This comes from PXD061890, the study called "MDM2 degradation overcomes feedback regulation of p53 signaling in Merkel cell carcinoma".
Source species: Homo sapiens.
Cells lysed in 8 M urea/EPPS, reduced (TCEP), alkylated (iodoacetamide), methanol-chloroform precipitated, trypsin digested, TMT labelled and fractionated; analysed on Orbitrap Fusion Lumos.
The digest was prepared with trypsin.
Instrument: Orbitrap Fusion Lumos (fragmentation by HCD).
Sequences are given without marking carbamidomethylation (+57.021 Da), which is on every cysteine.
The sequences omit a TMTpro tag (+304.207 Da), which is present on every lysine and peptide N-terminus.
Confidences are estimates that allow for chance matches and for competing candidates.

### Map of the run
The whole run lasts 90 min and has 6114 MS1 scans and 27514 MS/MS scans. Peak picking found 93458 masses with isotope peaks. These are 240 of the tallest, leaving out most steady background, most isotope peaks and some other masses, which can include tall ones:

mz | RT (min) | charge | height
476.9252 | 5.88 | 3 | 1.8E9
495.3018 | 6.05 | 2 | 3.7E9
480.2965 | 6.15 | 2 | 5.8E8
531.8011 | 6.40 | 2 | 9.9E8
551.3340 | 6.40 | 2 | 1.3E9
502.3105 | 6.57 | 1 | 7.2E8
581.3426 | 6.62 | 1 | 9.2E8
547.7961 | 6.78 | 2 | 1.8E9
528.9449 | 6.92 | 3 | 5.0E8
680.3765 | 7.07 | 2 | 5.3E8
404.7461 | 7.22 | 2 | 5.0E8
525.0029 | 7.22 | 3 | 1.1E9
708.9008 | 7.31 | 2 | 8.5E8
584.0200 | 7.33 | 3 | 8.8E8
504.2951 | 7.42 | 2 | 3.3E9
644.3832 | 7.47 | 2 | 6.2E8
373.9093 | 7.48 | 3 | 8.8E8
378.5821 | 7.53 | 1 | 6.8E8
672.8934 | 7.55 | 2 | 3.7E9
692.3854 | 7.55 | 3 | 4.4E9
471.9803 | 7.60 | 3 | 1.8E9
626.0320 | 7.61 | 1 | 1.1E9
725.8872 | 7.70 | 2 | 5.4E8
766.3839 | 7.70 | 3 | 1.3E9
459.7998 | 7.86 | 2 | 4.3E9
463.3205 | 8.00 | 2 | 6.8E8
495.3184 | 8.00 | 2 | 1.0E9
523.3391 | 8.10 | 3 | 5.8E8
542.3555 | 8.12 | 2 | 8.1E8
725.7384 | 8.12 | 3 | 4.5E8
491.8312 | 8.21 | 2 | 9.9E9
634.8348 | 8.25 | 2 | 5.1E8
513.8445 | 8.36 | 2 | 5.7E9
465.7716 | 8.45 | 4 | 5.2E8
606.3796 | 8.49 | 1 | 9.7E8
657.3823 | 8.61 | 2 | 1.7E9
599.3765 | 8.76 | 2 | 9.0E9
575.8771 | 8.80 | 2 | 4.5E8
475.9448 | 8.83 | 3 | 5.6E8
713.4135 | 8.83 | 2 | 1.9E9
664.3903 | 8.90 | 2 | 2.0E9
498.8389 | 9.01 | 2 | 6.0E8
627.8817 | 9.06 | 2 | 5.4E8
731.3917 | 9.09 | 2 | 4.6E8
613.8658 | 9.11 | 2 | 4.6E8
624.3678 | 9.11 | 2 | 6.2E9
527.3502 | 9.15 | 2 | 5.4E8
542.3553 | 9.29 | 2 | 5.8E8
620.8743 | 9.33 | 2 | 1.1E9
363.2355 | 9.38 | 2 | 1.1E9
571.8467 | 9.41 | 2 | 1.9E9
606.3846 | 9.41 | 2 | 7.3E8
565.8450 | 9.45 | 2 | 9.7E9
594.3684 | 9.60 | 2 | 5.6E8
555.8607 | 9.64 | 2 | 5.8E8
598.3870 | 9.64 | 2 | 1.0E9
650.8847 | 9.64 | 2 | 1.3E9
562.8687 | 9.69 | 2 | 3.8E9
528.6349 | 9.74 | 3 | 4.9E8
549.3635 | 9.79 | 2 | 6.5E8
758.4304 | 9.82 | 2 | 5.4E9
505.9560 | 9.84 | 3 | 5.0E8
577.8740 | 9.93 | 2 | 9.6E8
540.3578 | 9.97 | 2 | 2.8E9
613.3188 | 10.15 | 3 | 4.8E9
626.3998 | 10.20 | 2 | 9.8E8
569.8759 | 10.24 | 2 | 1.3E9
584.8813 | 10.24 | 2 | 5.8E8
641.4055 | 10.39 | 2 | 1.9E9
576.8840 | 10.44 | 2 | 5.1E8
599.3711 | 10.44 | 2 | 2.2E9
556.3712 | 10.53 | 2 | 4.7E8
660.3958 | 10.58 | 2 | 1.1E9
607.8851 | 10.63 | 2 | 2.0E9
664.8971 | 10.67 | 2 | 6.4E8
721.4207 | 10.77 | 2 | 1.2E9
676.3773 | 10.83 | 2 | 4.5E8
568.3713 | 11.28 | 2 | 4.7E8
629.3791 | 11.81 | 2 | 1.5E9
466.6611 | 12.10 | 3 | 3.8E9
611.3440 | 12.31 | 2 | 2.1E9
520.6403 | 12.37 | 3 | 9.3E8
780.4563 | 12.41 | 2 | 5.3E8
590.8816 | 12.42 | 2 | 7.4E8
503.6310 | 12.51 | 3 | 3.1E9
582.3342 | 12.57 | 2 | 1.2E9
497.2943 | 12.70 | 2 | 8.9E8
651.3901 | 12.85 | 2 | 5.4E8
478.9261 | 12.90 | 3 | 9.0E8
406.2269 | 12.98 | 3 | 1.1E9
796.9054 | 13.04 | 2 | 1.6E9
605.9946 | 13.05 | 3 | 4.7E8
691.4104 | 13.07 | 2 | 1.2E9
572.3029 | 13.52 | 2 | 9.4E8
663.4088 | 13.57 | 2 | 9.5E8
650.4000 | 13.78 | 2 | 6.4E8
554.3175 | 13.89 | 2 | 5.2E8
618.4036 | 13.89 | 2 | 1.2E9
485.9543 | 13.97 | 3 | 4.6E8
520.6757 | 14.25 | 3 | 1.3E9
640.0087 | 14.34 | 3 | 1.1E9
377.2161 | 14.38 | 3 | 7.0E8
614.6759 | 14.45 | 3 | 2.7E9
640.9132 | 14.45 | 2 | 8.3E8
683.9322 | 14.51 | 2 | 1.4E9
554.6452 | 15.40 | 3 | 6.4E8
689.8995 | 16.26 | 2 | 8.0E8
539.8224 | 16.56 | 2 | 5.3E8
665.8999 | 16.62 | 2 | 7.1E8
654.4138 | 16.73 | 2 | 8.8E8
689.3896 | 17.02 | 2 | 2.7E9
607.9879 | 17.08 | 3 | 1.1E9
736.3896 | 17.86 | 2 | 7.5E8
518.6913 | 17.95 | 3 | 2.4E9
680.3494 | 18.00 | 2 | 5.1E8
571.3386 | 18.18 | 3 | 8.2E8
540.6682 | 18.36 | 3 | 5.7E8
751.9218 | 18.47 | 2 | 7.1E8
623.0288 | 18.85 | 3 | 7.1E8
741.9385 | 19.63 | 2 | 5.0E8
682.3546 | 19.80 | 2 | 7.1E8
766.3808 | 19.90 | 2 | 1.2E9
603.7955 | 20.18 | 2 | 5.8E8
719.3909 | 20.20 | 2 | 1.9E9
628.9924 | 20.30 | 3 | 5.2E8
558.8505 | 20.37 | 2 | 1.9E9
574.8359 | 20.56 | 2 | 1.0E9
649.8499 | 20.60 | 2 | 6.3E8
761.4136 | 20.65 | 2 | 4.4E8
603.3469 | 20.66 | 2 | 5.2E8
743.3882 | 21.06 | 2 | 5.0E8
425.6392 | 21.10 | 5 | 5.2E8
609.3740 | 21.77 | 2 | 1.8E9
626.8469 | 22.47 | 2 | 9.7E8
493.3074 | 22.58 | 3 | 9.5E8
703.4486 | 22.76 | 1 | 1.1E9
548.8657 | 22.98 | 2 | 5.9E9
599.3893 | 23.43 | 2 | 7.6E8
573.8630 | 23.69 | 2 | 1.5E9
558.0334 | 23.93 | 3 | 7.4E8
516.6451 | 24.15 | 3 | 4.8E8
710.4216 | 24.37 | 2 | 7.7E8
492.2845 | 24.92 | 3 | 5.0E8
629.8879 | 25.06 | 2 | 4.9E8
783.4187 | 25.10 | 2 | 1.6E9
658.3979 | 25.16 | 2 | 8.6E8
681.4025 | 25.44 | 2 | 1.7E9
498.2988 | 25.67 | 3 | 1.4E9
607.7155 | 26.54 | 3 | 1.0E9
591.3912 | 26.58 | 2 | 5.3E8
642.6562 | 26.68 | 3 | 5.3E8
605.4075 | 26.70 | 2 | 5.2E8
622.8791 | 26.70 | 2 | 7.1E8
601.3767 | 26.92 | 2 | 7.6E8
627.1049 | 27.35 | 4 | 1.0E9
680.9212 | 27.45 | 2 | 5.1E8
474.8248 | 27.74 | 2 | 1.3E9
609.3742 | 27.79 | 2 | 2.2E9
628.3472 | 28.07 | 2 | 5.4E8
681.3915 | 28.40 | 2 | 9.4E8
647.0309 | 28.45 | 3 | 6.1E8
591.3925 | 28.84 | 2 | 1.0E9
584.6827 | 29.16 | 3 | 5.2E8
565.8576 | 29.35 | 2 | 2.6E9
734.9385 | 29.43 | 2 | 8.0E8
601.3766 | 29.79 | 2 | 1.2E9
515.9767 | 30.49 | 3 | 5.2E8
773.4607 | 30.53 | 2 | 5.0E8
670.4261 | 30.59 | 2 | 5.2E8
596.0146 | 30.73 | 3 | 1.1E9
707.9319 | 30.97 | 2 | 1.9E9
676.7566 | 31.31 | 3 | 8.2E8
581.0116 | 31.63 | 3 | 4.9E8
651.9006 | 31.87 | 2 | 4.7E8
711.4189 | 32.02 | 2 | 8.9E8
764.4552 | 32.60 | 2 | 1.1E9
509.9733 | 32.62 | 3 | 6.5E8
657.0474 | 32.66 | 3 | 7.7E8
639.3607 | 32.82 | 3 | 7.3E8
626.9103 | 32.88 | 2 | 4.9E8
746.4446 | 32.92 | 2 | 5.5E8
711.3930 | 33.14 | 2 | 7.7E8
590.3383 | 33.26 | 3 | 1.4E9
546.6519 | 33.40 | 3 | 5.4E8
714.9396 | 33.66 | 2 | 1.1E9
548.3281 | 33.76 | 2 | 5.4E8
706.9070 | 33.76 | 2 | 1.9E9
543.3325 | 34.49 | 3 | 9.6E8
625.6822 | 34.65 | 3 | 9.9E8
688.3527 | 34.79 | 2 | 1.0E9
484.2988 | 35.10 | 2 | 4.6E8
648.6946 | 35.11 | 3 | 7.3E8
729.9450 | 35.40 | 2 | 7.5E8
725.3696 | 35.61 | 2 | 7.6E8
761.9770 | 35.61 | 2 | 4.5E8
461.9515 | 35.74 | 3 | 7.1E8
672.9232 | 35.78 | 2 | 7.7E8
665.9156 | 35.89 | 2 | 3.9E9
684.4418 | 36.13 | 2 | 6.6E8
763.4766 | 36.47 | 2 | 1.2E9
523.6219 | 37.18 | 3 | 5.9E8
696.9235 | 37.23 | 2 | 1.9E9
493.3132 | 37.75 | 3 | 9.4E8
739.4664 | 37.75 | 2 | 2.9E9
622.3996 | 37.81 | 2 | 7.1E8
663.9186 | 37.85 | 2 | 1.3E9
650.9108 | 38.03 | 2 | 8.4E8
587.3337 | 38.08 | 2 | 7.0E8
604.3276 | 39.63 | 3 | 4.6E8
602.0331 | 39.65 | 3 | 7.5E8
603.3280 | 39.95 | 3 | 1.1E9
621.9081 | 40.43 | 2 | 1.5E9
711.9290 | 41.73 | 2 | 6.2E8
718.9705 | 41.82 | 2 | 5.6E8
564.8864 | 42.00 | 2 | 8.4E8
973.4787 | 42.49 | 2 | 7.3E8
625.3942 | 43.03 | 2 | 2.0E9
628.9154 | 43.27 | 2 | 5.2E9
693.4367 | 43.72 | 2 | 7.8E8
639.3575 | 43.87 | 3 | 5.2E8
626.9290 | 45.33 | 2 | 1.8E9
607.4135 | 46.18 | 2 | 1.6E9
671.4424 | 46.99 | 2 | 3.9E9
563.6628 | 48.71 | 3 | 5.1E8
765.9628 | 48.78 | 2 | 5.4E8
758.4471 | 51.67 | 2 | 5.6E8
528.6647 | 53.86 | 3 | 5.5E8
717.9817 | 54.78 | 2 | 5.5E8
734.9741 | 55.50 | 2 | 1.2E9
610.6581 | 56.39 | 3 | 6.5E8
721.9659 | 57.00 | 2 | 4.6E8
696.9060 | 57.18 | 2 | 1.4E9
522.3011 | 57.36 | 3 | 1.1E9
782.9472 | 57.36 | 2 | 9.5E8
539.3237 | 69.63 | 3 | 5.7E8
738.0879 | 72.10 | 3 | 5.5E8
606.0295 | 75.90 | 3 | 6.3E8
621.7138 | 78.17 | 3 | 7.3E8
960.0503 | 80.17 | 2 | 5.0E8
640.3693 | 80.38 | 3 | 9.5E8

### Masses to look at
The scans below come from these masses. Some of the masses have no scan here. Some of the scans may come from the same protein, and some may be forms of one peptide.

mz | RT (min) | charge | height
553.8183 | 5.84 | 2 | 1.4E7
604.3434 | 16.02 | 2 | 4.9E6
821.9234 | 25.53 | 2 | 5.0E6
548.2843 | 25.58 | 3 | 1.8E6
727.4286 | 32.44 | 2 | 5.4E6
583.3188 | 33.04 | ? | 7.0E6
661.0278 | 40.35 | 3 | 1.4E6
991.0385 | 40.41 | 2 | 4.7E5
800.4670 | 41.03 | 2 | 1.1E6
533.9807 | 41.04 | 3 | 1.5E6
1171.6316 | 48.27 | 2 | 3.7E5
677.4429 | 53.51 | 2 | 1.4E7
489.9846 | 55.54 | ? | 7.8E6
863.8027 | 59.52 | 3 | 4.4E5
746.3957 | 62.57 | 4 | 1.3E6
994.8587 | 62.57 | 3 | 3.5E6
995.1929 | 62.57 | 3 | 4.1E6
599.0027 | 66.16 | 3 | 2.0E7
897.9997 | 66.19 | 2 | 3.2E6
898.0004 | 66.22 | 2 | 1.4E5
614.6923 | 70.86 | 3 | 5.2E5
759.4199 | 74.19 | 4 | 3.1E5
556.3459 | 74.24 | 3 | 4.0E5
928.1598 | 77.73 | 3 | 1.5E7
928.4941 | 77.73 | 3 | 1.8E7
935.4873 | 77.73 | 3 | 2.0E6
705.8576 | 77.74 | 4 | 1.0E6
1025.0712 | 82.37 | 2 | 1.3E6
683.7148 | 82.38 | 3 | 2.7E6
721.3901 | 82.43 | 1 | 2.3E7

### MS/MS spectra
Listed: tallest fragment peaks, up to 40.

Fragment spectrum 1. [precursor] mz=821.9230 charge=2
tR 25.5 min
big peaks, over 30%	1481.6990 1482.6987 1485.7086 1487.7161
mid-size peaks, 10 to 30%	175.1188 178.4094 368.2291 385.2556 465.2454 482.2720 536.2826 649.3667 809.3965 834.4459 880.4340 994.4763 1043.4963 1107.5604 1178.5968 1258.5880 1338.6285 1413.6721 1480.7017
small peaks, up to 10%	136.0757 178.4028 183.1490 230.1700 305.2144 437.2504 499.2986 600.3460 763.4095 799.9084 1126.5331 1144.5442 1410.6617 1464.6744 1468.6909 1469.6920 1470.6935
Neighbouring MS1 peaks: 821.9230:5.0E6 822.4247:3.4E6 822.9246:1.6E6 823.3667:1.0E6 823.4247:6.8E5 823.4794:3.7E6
Top candidate: CALCAYTNPIR
Conf.: very high
Source protein: Zinc finger protein 462 (ZNF462, Q96JM2)
Fragment annotation:
136.0757: imm Y
175.1188: y1
305.2144: tag ion
368.2291: y3-NH3
385.2556: y3
437.2504: a1
465.2454: b1
482.2720: y4-NH3
499.2986: y4
536.2826: b2
600.3460: y5
649.3667: b3
763.4095: y6
809.3965: b4
834.4459: y7
880.4340: b5
994.4763: y8
1043.4963: b6
1107.5604: y9
1126.5331: b7-H2O
1144.5442: b7
1178.5968: y10
1258.5880: b8

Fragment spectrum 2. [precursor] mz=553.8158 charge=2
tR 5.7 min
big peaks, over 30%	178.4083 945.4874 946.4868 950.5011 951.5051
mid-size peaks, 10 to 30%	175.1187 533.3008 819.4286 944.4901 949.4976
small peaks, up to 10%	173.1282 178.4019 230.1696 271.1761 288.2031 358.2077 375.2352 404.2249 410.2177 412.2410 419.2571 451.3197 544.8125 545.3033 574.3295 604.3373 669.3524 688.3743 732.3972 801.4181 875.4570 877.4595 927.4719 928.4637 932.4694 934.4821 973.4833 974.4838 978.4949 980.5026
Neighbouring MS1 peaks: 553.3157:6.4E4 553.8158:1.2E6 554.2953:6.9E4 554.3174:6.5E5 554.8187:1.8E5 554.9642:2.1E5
Top candidate: NNAQSIR
Conf.: very high
Source protein: Guanine nucleotide-binding protein-like 3 (GNL3, Q9BVP2)
Fragment annotation:
175.1187: y1
271.1761: y2-NH3
288.2031: y2
358.2077: y3-NH3
375.2352: y3
419.2571: b1
533.3008: b2
544.8125: parent-H2O 2+
545.3033: parent-NH3 2+
574.3295: y5
604.3373: b3
688.3743: y6
732.3972: b4
801.4181: b5-H2O
819.4286: b5

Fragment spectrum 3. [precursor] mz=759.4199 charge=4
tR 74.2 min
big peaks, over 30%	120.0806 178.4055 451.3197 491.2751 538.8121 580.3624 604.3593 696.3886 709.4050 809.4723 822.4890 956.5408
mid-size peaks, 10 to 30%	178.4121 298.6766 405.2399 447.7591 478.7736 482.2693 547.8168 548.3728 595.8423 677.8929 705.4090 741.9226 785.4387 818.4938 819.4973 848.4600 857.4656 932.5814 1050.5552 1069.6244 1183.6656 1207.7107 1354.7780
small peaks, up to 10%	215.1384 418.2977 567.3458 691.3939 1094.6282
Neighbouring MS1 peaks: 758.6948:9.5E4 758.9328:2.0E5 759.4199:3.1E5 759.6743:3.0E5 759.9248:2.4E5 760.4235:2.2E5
Top candidate: GPHLANSILFQSSGLTN(deam)GIIEEK
Conf.: high
Source protein: Guanine nucleotide-binding protein-like 3 (GNL3, Q9BVP2)
Fragment annotation:
120.0806: imm F
215.1384: internal LT
298.6766: b3 2+
447.7591: b6 2+
451.3197: y1
482.2693: b7-H2O 2+
491.2751: b7 2+
538.8121: b8-H2O 2+
547.8168: b8 2+
580.3624: y2
595.8423: b9-NH3 2+
604.3593: b9 2+
677.8929: b10 2+
691.3939: y3-H2O
709.4050: y3
741.9226: b11 2+
785.4387: b12 2+
822.4890: y4
848.4600: b14-H2O 2+
857.4656: b14 2+
1050.5552: b18 2+
1094.6282: b8
1207.7107: b9
1354.7780: b10

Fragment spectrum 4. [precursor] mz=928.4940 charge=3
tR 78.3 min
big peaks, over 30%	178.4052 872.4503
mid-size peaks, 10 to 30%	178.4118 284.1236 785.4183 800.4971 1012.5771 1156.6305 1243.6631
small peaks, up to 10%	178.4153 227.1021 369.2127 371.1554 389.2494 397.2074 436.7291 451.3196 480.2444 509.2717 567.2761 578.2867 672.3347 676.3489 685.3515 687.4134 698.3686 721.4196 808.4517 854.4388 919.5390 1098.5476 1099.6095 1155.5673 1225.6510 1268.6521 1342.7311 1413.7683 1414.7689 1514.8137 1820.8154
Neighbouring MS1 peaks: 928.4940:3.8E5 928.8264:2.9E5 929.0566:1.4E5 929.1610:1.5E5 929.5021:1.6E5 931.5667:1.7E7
Top candidate: GM(ox)YLSPEGLTAVSGSPDLANLTLR via the M+1 peak
Conf.: very high
Source protein: REST corepressor 2 (RCOR2, Q8IZ40)
Fragment annotation:
227.1021: internal PE
284.1236: internal PEG
371.1554: internal SPEG
389.2494: y3
397.2074: internal PEGL
509.2717: b2
672.3347: b3
687.4134: y6
721.4196: b4-CH4SO
785.4183: b4
800.4971: y7
808.4517: b5-CH4SO
854.4388: b5-H2O
872.4503: b5
1012.5771: y9
1098.5476: b7
1099.6095: y10
1155.5673: b8
1156.6305: y11
1225.6510: y12-H2O
1243.6631: y12
1268.6521: b9
1342.7311: y13
1413.7683: y14
1414.7689: y14 isotope
1514.8137: y15

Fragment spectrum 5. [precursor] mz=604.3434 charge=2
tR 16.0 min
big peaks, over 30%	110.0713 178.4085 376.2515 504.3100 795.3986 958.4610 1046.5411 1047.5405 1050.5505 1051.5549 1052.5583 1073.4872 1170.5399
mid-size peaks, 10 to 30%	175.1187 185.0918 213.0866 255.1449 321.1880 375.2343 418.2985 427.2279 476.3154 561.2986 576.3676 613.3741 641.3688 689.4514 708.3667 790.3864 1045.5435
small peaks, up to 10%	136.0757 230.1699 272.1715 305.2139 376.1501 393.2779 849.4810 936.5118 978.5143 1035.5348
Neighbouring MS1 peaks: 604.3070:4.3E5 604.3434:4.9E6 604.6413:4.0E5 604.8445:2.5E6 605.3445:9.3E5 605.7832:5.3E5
Top candidate: ISAICSPR
Conf.: high
Source protein: Delta-like protein 4 (DLL4, Q9NR61)
Fragment annotation:
175.1187: y1
255.1449: y2-NH3
272.1715: y2
305.2139: tag ion
418.2985: b1
576.3676: b3
689.4514: b4
790.3864: y7
849.4810: b5
936.5118: b6
Likely co-fragmented peptide: AQHPDYSFGELSR (3+, m/z 604.31): y3 375.2343, b2 504.3100, y5 561.2986, b3 641.3688, y6 708.3667, y7 795.3986, y8 958.4610, y9 1073.4872, y10 1170.5399

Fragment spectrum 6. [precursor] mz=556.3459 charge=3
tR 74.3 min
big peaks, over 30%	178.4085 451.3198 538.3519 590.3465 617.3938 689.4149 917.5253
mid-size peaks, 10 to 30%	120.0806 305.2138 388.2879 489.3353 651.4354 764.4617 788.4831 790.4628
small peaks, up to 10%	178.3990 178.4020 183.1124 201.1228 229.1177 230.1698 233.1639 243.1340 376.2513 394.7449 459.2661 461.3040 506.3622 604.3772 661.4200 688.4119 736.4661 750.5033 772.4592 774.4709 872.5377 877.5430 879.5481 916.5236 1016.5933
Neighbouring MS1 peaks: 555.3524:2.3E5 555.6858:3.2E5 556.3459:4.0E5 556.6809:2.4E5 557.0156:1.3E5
Top candidate: LGDVVEVLSK
Conf.: very high
Source protein: Mitogen-activated protein kinase kinase kinase 9 (MAP3K9, P80192)
Fragment annotation:
183.1124: internal LS-H2O
201.1228: internal LS
229.1177: internal VE
305.2138: tag ion
451.3198: y1
538.3519: y2
590.3465: b3
651.4354: y3
661.4200: a4
689.4149: b4
750.5033: y4
788.4831: b5
879.5481: y5
917.5253: b6
1016.5933: b7

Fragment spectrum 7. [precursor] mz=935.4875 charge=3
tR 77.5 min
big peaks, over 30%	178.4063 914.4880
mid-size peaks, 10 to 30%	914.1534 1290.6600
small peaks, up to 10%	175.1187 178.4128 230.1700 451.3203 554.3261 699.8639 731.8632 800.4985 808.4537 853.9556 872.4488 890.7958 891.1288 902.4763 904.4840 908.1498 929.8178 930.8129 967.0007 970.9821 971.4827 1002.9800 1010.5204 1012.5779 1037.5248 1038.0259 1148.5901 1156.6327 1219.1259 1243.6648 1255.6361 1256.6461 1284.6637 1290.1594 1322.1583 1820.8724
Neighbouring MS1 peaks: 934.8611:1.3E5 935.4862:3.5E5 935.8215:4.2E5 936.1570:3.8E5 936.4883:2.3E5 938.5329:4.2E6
Top candidate: GM(ox)YLSPEGLTAVSGSPDLANLTLR, carrying a sodium ion in place of a proton (+21.982 Da) at an undetermined site
Conf.: low
Source protein: REST corepressor 2 (RCOR2, Q8IZ40), if the peptide is right
Fragment annotation:
175.1187: y1
800.4985: y7
808.4537: b5-CH4SO
872.4488: b5
914.1534: parent-CH4SO 3+
929.8178: parent-NH3 3+
967.0007: y19 2+
1010.5204: y20 2+
1012.5779: y9
1148.5901: y22 2+
1156.6327: y11
1243.6648: y12

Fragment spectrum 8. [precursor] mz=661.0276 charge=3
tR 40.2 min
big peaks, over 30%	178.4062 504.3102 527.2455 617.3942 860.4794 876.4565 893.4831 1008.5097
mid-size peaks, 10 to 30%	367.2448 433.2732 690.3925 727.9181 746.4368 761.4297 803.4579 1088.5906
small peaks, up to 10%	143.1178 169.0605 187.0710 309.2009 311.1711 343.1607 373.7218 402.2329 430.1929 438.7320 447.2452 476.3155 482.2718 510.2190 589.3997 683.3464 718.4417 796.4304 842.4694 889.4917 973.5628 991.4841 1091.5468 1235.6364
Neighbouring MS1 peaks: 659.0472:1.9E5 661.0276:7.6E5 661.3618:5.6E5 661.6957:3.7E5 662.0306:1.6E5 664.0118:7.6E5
Top candidate: QALEGGIDPLRPPEAN
Conf.: very high
Source protein: REST corepressor 2 (RCOR2, Q8IZ40)
Fragment annotation:
187.0710: y2-NH3
343.1607: internal GGID
367.2448: internal PLR
430.1929: y4
433.2732: b1
438.7320: y8-NH3 2+
447.2452: y8 2+
476.3155: a2
482.2718: internal DPLR
504.3102: b2
510.2190: y5-NH3
527.2455: y5
589.3997: a3
617.3942: b3
683.3464: y6
690.3925: internal PLRPPE
718.4417: a4
727.9181: b11 2+
746.4368: b4
796.4304: y7
803.4579: b5
842.4694: b6-H2O
860.4794: b6
876.4565: y8-NH3
889.4917: b14 2+
893.4831: y8
973.5628: b7
991.4841: y9-NH3
1008.5097: y9
1088.5906: b8
1235.6364: y12

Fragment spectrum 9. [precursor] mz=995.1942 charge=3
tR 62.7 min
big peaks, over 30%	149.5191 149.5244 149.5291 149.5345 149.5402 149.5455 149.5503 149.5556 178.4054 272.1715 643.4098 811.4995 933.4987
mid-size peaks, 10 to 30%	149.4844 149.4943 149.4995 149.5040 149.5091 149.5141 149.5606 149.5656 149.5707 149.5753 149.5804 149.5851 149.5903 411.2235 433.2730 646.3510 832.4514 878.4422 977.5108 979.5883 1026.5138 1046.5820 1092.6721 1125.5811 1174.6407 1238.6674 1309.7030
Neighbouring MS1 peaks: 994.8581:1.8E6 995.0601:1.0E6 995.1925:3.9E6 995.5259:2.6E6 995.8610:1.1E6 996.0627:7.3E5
Top candidate: GAPLPAPALEEDDEVQITSVSTSVPR via the M+1 peak
Conf.: high
Source protein: REST corepressor 2 (RCOR2, Q8IZ40)
Fragment annotation:
272.1715: y2
411.2235: internal PALE
433.2730: b2
643.4098: b4
646.3510: y6
811.4995: b6
832.4514: y8
933.4987: y9
979.5883: b8
1046.5820: y10
1092.6721: b9
1174.6407: y11

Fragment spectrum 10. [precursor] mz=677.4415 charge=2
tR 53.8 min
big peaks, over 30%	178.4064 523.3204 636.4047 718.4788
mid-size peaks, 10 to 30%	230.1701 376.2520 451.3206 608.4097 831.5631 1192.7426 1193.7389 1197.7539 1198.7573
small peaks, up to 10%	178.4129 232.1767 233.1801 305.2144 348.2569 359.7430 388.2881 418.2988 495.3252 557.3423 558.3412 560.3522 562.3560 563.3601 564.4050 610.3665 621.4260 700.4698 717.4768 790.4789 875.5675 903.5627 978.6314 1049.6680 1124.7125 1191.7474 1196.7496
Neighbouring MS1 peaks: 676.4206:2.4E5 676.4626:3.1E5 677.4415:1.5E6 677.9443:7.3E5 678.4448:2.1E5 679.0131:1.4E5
Top candidate: AFLPGLK
Conf.: very high
Source protein: N-acetyl-beta-glucosaminyl-glycoprotein 4-beta-N-acetylgalactosaminyltransferase 1 (B4GALNT4, Q76KP1) (or a close relative)
Fragment annotation:
305.2144: tag ion
348.2569: a1
359.7430: y4 2+
376.2520: b1
451.3206: y1
495.3252: a2
523.3204: b2
564.4050: y2
608.4097: a3
621.4260: y3
636.4047: b3
700.4698: y4-H2O
718.4788: y4
790.4789: b5
831.5631: y5
875.5675: a6
903.5627: b6
978.6314: y6

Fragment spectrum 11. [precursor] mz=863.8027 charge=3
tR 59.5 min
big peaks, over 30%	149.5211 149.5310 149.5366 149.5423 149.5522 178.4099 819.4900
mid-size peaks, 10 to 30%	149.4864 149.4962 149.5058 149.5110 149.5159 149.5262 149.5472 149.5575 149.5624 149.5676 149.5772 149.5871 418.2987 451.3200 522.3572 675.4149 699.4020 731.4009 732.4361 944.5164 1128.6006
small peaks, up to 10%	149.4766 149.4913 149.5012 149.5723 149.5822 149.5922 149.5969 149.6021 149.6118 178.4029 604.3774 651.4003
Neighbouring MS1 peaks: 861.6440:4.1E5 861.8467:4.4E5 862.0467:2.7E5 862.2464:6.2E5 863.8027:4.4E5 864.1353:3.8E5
Top candidate: LWAGPDPSPPSLTM(ox)PAEAK
Conf.: very high
Source protein: Zinc finger protein 462 (ZNF462, Q96JM2)
Fragment annotation:
418.2987: b1
451.3200: y1
522.3572: y2
604.3774: b2
651.4003: y3
675.4149: b3
699.4020: y11-CH4SO 2+
731.4009: y11 2+
732.4361: b4
819.4900: y5
944.5164: b6
1128.6006: b8

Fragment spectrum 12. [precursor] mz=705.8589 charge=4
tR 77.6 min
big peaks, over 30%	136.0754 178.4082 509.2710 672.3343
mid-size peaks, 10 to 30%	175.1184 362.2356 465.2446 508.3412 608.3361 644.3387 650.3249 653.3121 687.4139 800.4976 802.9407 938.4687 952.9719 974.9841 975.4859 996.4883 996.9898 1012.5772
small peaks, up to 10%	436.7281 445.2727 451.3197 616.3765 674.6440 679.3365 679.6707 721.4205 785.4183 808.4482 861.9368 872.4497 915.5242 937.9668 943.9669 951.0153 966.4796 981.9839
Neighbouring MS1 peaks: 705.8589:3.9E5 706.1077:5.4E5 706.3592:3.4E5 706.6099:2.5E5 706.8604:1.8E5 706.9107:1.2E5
Top candidate: GM(ox)YLSPEGLTAVSGSPDLANLTLR, carrying a calcium ion in place of two protons (+37.947 Da) at an undetermined site
Conf.: low
Source protein: REST corepressor 2 (RCOR2, Q8IZ40), if the peptide is right
Fragment annotation:
136.0754: imm Y
175.1184: y1
362.2356: b1
445.2727: b2-CH4SO
509.2710: b2
608.3361: b3-CH4SO
616.3765: y5
644.3387: a3
672.3343: b3
687.4139: y6
721.4205: b4-CH4SO
785.4183: b4
800.4976: y7
808.4482: b5-CH4SO
872.4497: b5
915.5242: y8
966.4796: y19-NH3 2+
974.9841: y19 2+
975.4859: y19 2+ isotope
1012.5772: y9

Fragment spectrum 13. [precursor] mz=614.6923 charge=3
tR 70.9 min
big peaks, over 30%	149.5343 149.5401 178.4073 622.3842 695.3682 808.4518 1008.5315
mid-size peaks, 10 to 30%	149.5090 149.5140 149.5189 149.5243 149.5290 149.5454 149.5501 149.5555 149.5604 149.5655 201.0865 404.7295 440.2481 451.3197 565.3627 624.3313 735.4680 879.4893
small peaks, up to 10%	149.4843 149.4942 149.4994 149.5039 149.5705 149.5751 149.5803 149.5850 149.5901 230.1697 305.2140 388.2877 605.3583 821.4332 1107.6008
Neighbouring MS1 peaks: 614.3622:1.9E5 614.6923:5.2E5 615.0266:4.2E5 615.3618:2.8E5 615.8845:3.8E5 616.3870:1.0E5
Top candidate: DFGAIAEVIGNK
Conf.: very high
Source protein: REST corepressor 2 (RCOR2, Q8IZ40)
Fragment annotation:
201.0865: internal AE
305.2140: tag ion
451.3197: y1
565.3627: y2
605.3583: y3-NH3
622.3842: y3
624.3313: b3
695.3682: b4
735.4680: y4
808.4518: b5
879.4893: b6
1008.5315: b7
1107.6008: b8

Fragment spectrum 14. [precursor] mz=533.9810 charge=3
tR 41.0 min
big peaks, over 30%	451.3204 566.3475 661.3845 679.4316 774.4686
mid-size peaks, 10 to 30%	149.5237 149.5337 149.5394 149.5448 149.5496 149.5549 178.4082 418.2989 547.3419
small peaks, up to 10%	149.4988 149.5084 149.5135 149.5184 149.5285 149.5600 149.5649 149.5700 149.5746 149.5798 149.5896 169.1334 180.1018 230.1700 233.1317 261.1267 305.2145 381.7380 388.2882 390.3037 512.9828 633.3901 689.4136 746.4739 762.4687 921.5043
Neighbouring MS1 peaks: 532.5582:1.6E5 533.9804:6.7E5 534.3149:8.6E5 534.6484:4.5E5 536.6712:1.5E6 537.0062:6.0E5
Top candidate: LENLM(ox)LDK
Conf.: very high
Source protein: RAC-alpha serine/threonine-protein kinase (AKT1, P31749) (or a close relative)
Fragment annotation:
233.1317: internal LM(ox)-CO
261.1267: internal LM(ox)
305.2145: tag ion
390.3037: a1
418.2989: b1
451.3204: y1
547.3419: b2
566.3475: y2
633.3901: a3
661.3845: b3
679.4316: y3
746.4739: a4
762.4687: y4-CH4SO
774.4686: b4
921.5043: b5

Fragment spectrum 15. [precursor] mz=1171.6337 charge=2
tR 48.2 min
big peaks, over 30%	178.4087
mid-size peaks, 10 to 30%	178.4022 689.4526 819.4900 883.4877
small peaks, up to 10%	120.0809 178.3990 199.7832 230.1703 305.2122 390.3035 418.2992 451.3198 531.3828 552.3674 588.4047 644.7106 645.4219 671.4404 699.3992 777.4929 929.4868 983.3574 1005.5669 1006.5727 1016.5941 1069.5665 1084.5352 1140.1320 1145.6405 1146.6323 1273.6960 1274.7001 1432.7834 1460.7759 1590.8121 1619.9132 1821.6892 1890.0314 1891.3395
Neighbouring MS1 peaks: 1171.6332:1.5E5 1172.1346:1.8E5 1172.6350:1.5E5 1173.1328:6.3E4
Top candidate: LLGTPTEEQWPSM(ox)TK
Conf.: very high
Source protein: Cyclin-dependent kinase 5 (CDK5, Q00535)
Fragment annotation:
305.2122: tag ion
390.3035: a1
418.2992: b1
451.3198: y1
531.3828: b2
552.3674: y2
588.4047: b3
671.4404: b4-H2O
689.4526: b4
699.3992: y3
819.4900: y5-CH4SO
883.4877: y5
1005.5669: y6-CH4SO
1016.5941: b7
1069.5665: y6
1145.6405: b8
1273.6960: b9
1274.7001: b9 isotope

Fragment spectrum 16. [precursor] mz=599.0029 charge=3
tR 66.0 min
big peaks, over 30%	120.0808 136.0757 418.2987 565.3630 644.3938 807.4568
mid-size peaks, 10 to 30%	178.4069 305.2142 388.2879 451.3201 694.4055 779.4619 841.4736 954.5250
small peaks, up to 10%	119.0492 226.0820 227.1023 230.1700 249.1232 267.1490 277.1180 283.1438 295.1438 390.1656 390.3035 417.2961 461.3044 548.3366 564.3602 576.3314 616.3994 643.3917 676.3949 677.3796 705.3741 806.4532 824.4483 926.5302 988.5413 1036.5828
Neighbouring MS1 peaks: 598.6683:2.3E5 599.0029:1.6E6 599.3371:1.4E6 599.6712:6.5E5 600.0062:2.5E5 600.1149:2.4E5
Top candidate: LPEYFFENK
Conf.: very high
Source protein: Fanconi anemia group D2 protein (FANCD2, Q9BXW9)
Fragment annotation:
120.0808: imm F
136.0757: imm Y
227.1023: internal PE
249.1232: internal FE-CO
267.1490: internal FF-CO
277.1180: internal FE
295.1438: internal FF
305.2142: tag ion
390.1656: internal PEY
390.3035: a1
418.2987: b1
451.3201: y1
548.3366: y2-NH3
565.3630: y2
616.3994: a3
644.3938: b3
676.3949: y3-H2O
677.3796: y3-NH3
694.4055: y3
779.4619: a4
807.4568: b4
824.4483: y4-NH3
841.4736: y4
926.5302: a5
954.5250: b5
988.5413: y5

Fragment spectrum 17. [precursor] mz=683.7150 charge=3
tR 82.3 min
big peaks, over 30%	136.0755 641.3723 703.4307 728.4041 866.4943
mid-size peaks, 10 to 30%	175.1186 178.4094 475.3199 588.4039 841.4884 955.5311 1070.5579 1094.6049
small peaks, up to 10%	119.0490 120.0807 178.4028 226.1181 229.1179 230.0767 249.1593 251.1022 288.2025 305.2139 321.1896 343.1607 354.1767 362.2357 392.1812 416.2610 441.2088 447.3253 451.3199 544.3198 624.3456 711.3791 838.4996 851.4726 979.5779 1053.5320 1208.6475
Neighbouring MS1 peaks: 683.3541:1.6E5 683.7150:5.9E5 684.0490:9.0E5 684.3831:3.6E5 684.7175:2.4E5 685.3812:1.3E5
Top candidate: GILDYLDNISPQQIR
Conf.: very high
Source protein: Fanconi anemia group D2 protein (FANCD2, Q9BXW9)
Fragment annotation:
136.0755: imm Y
175.1186: y1
226.1181: internal PQ
229.1179: internal LD
230.0767: internal DN
288.2025: y2
305.2139: tag ion
321.1896: y5 2+
343.1607: internal LDN
354.1767: internal PQQ
362.2357: b1
392.1812: internal LDY
416.2610: y3
441.2088: internal SPQQ
447.3253: a2
475.3199: b2
544.3198: y4
588.4039: b3
624.3456: y5-NH3
641.3723: y5
703.4307: b4
711.3791: y6-NH3
728.4041: y6
838.4996: a5
841.4884: y7
866.4943: b5
955.5311: y8
979.5779: b6
1053.5320: y9-NH3
1070.5579: y9
1094.6049: b7
1208.6475: b8

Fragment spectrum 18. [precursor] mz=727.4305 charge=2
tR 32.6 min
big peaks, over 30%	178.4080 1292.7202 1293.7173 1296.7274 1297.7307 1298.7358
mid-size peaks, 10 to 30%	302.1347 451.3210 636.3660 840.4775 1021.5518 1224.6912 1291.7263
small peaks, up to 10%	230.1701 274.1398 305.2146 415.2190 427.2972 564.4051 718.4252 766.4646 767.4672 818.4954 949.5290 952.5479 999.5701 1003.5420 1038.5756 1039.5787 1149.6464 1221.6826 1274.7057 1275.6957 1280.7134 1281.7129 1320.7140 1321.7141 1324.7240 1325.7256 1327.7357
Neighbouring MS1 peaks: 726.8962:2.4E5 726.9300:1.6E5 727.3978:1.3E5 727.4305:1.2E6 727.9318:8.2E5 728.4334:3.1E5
Top candidate: SILAEYK with a sodium ion in place of a proton (+21.982 Da) (unlocalised)
Conf.: low
Source protein: Developmentally-regulated GTP-binding protein 1 (DRG1, Q9Y295), if the peptide is right
Fragment annotation:
305.2146: tag ion
451.3210: y1
718.4252: parent-H2O 2+
840.4775: b5
949.5290: y5
1003.5420: b6

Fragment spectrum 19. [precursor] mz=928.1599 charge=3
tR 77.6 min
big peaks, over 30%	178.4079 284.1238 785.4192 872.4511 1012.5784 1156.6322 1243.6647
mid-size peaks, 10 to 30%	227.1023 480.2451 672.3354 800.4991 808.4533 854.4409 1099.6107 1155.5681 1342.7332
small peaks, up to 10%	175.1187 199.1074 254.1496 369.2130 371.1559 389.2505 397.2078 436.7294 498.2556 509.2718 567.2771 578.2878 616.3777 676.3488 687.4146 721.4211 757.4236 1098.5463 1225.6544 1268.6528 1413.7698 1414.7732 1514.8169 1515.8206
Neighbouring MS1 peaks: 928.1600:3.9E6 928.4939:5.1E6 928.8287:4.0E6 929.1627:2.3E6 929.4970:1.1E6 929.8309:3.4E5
Top candidate: GM(ox)YLSPEGLTAVSGSPDLANLTLR
Conf.: very high
Source protein: REST corepressor 2 (RCOR2, Q8IZ40)
Fragment annotation:
175.1187: y1
199.1074: internal PE-CO
227.1023: internal PE
284.1238: internal PEG
371.1559: internal SPEG
389.2505: y3
397.2078: internal PEGL
498.2556: internal PEGLT
509.2718: b2
616.3777: y5
672.3354: b3
687.4146: y6
721.4211: b4-CH4SO
757.4236: a4
785.4192: b4
800.4991: y7
808.4533: b5-CH4SO
854.4409: b5-H2O
872.4511: b5
1012.5784: y9
1098.5463: b7
1099.6107: y10
1155.5681: b8
1156.6322: y11
1225.6544: y12-H2O
1243.6647: y12
1268.6528: b9
1342.7332: y13
1413.7698: y14
1414.7732: y14 isotope
1514.8169: y15
1515.8206: y15 isotope

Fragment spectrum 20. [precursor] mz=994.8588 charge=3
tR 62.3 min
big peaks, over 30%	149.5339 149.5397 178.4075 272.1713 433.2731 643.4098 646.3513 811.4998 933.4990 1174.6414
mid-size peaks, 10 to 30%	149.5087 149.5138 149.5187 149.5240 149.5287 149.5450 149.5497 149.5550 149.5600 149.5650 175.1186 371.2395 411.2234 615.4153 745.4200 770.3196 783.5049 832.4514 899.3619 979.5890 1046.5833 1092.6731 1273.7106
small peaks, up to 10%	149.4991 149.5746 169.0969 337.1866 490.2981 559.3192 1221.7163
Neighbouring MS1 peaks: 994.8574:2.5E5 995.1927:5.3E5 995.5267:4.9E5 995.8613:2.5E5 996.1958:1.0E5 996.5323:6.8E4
Top candidate: GAPLPAPALEEDDEVQITSVSTSVPR
Conf.: very high
Source protein: REST corepressor 2 (RCOR2, Q8IZ40)
Fragment annotation:
169.0969: internal AP
175.1186: y1
272.1713: y2
337.1866: internal PAPA
371.2395: y3
411.2234: internal PALE
433.2731: b2
559.3192: y5
615.4153: a4
643.4098: b4
646.3513: y6
745.4200: y7
783.5049: a6
811.4998: b6
832.4514: y8
933.4990: y9
979.5890: b8
1046.5833: y10
1092.6731: b9
1174.6414: y11
1221.7163: b10
1273.7106: y12

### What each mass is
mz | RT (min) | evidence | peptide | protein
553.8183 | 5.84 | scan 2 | NNAQSIR | GNL3
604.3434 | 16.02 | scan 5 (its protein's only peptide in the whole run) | ISAICSPR | DLL4 (rests on one peptide)
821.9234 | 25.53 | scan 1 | CALCAYTNPIR | ZNF462
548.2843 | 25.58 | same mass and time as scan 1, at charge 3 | CALCAYTNPIR | ZNF462
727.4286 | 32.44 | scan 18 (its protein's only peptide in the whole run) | SILAEYK, carrying a sodium ion in place of a proton (+21.982 Da) at an undetermined site (only a guess) | DRG1, if the peptide is right (rests on one peptide)
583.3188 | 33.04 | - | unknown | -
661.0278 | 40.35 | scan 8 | QALEGGIDPLRPPEAN | RCOR2
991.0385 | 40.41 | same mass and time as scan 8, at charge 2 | QALEGGIDPLRPPEAN | RCOR2
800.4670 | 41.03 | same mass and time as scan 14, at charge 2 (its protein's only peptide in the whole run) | LENLM(ox)LDK | AKT1 (or a close relative) (rests on one peptide)
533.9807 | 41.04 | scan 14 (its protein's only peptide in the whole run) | LENLM(ox)LDK | AKT1 (or a close relative) (rests on one peptide)
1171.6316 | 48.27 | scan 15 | LLGTPTEEQWPSM(ox)TK | CDK5
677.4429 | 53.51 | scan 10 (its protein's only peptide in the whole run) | AFLPGLK | B4GALNT4 (or a close relative) (rests on one peptide)
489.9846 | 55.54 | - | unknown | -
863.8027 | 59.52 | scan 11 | LWAGPDPSPPSLTM(ox)PAEAK | ZNF462
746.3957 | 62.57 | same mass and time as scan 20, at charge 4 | GAPLPAPALEEDDEVQITSVSTSVPR | RCOR2
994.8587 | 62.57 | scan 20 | GAPLPAPALEEDDEVQITSVSTSVPR | RCOR2
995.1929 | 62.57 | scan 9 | GAPLPAPALEEDDEVQITSVSTSVPR via the M+1 peak | RCOR2
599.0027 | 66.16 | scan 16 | LPEYFFENK | FANCD2
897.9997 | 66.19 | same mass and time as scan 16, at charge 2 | LPEYFFENK | FANCD2
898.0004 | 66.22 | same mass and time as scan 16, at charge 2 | LPEYFFENK | FANCD2
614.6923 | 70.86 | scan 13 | DFGAIAEVIGNK | RCOR2
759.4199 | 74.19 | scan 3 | GPHLANSILFQSSGLTN(deam)GIIEEK | GNL3
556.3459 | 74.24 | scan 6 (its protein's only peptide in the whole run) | LGDVVEVLSK | MAP3K9 (rests on one peptide)
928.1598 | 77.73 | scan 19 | GM(ox)YLSPEGLTAVSGSPDLANLTLR | RCOR2
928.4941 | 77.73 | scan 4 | GM(ox)YLSPEGLTAVSGSPDLANLTLR via the M+1 peak | RCOR2
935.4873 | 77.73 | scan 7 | GM(ox)YLSPEGLTAVSGSPDLANLTLR and a sodium ion in place of a proton (+21.982 Da), position not fixed by the fragments (only a guess) | RCOR2, if the peptide is right
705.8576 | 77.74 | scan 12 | GM(ox)YLSPEGLTAVSGSPDLANLTLR with a calcium ion in place of two protons (+37.947 Da) (unlocalised) (only a guess) | RCOR2, if the peptide is right
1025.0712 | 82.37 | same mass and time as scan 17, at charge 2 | GILDYLDNISPQQIR | FANCD2
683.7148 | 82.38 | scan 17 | GILDYLDNISPQQIR | FANCD2
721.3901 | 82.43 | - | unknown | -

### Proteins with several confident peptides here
- Scans 1 and 11: 2 peptides of Zinc finger protein 462 (ZNF462, Q96JM2). These scans cover residues 1349-1367 and 1699-1709 of its 2506 residues.
- Scans 2 and 3: 2 peptides of Guanine nucleotide-binding protein-like 3 (GNL3, Q9BVP2). These scans cover residues 435-441 and 445-467 of its 549 residues.
- Scans 4, 8, 9, 13, 19 and 20: 4 peptides of REST corepressor 2 (RCOR2, Q8IZ40). These scans cover residues 262-285, 310-325, 350-361 and 406-431 of its 523 residues. Scans 7 and 12 may belong here too.
- Scans 16 and 17: 2 peptides of Fanconi anemia group D2 protein (FANCD2, Q9BXW9). These scans cover residues 157-165 and 516-530 of its 1451 residues.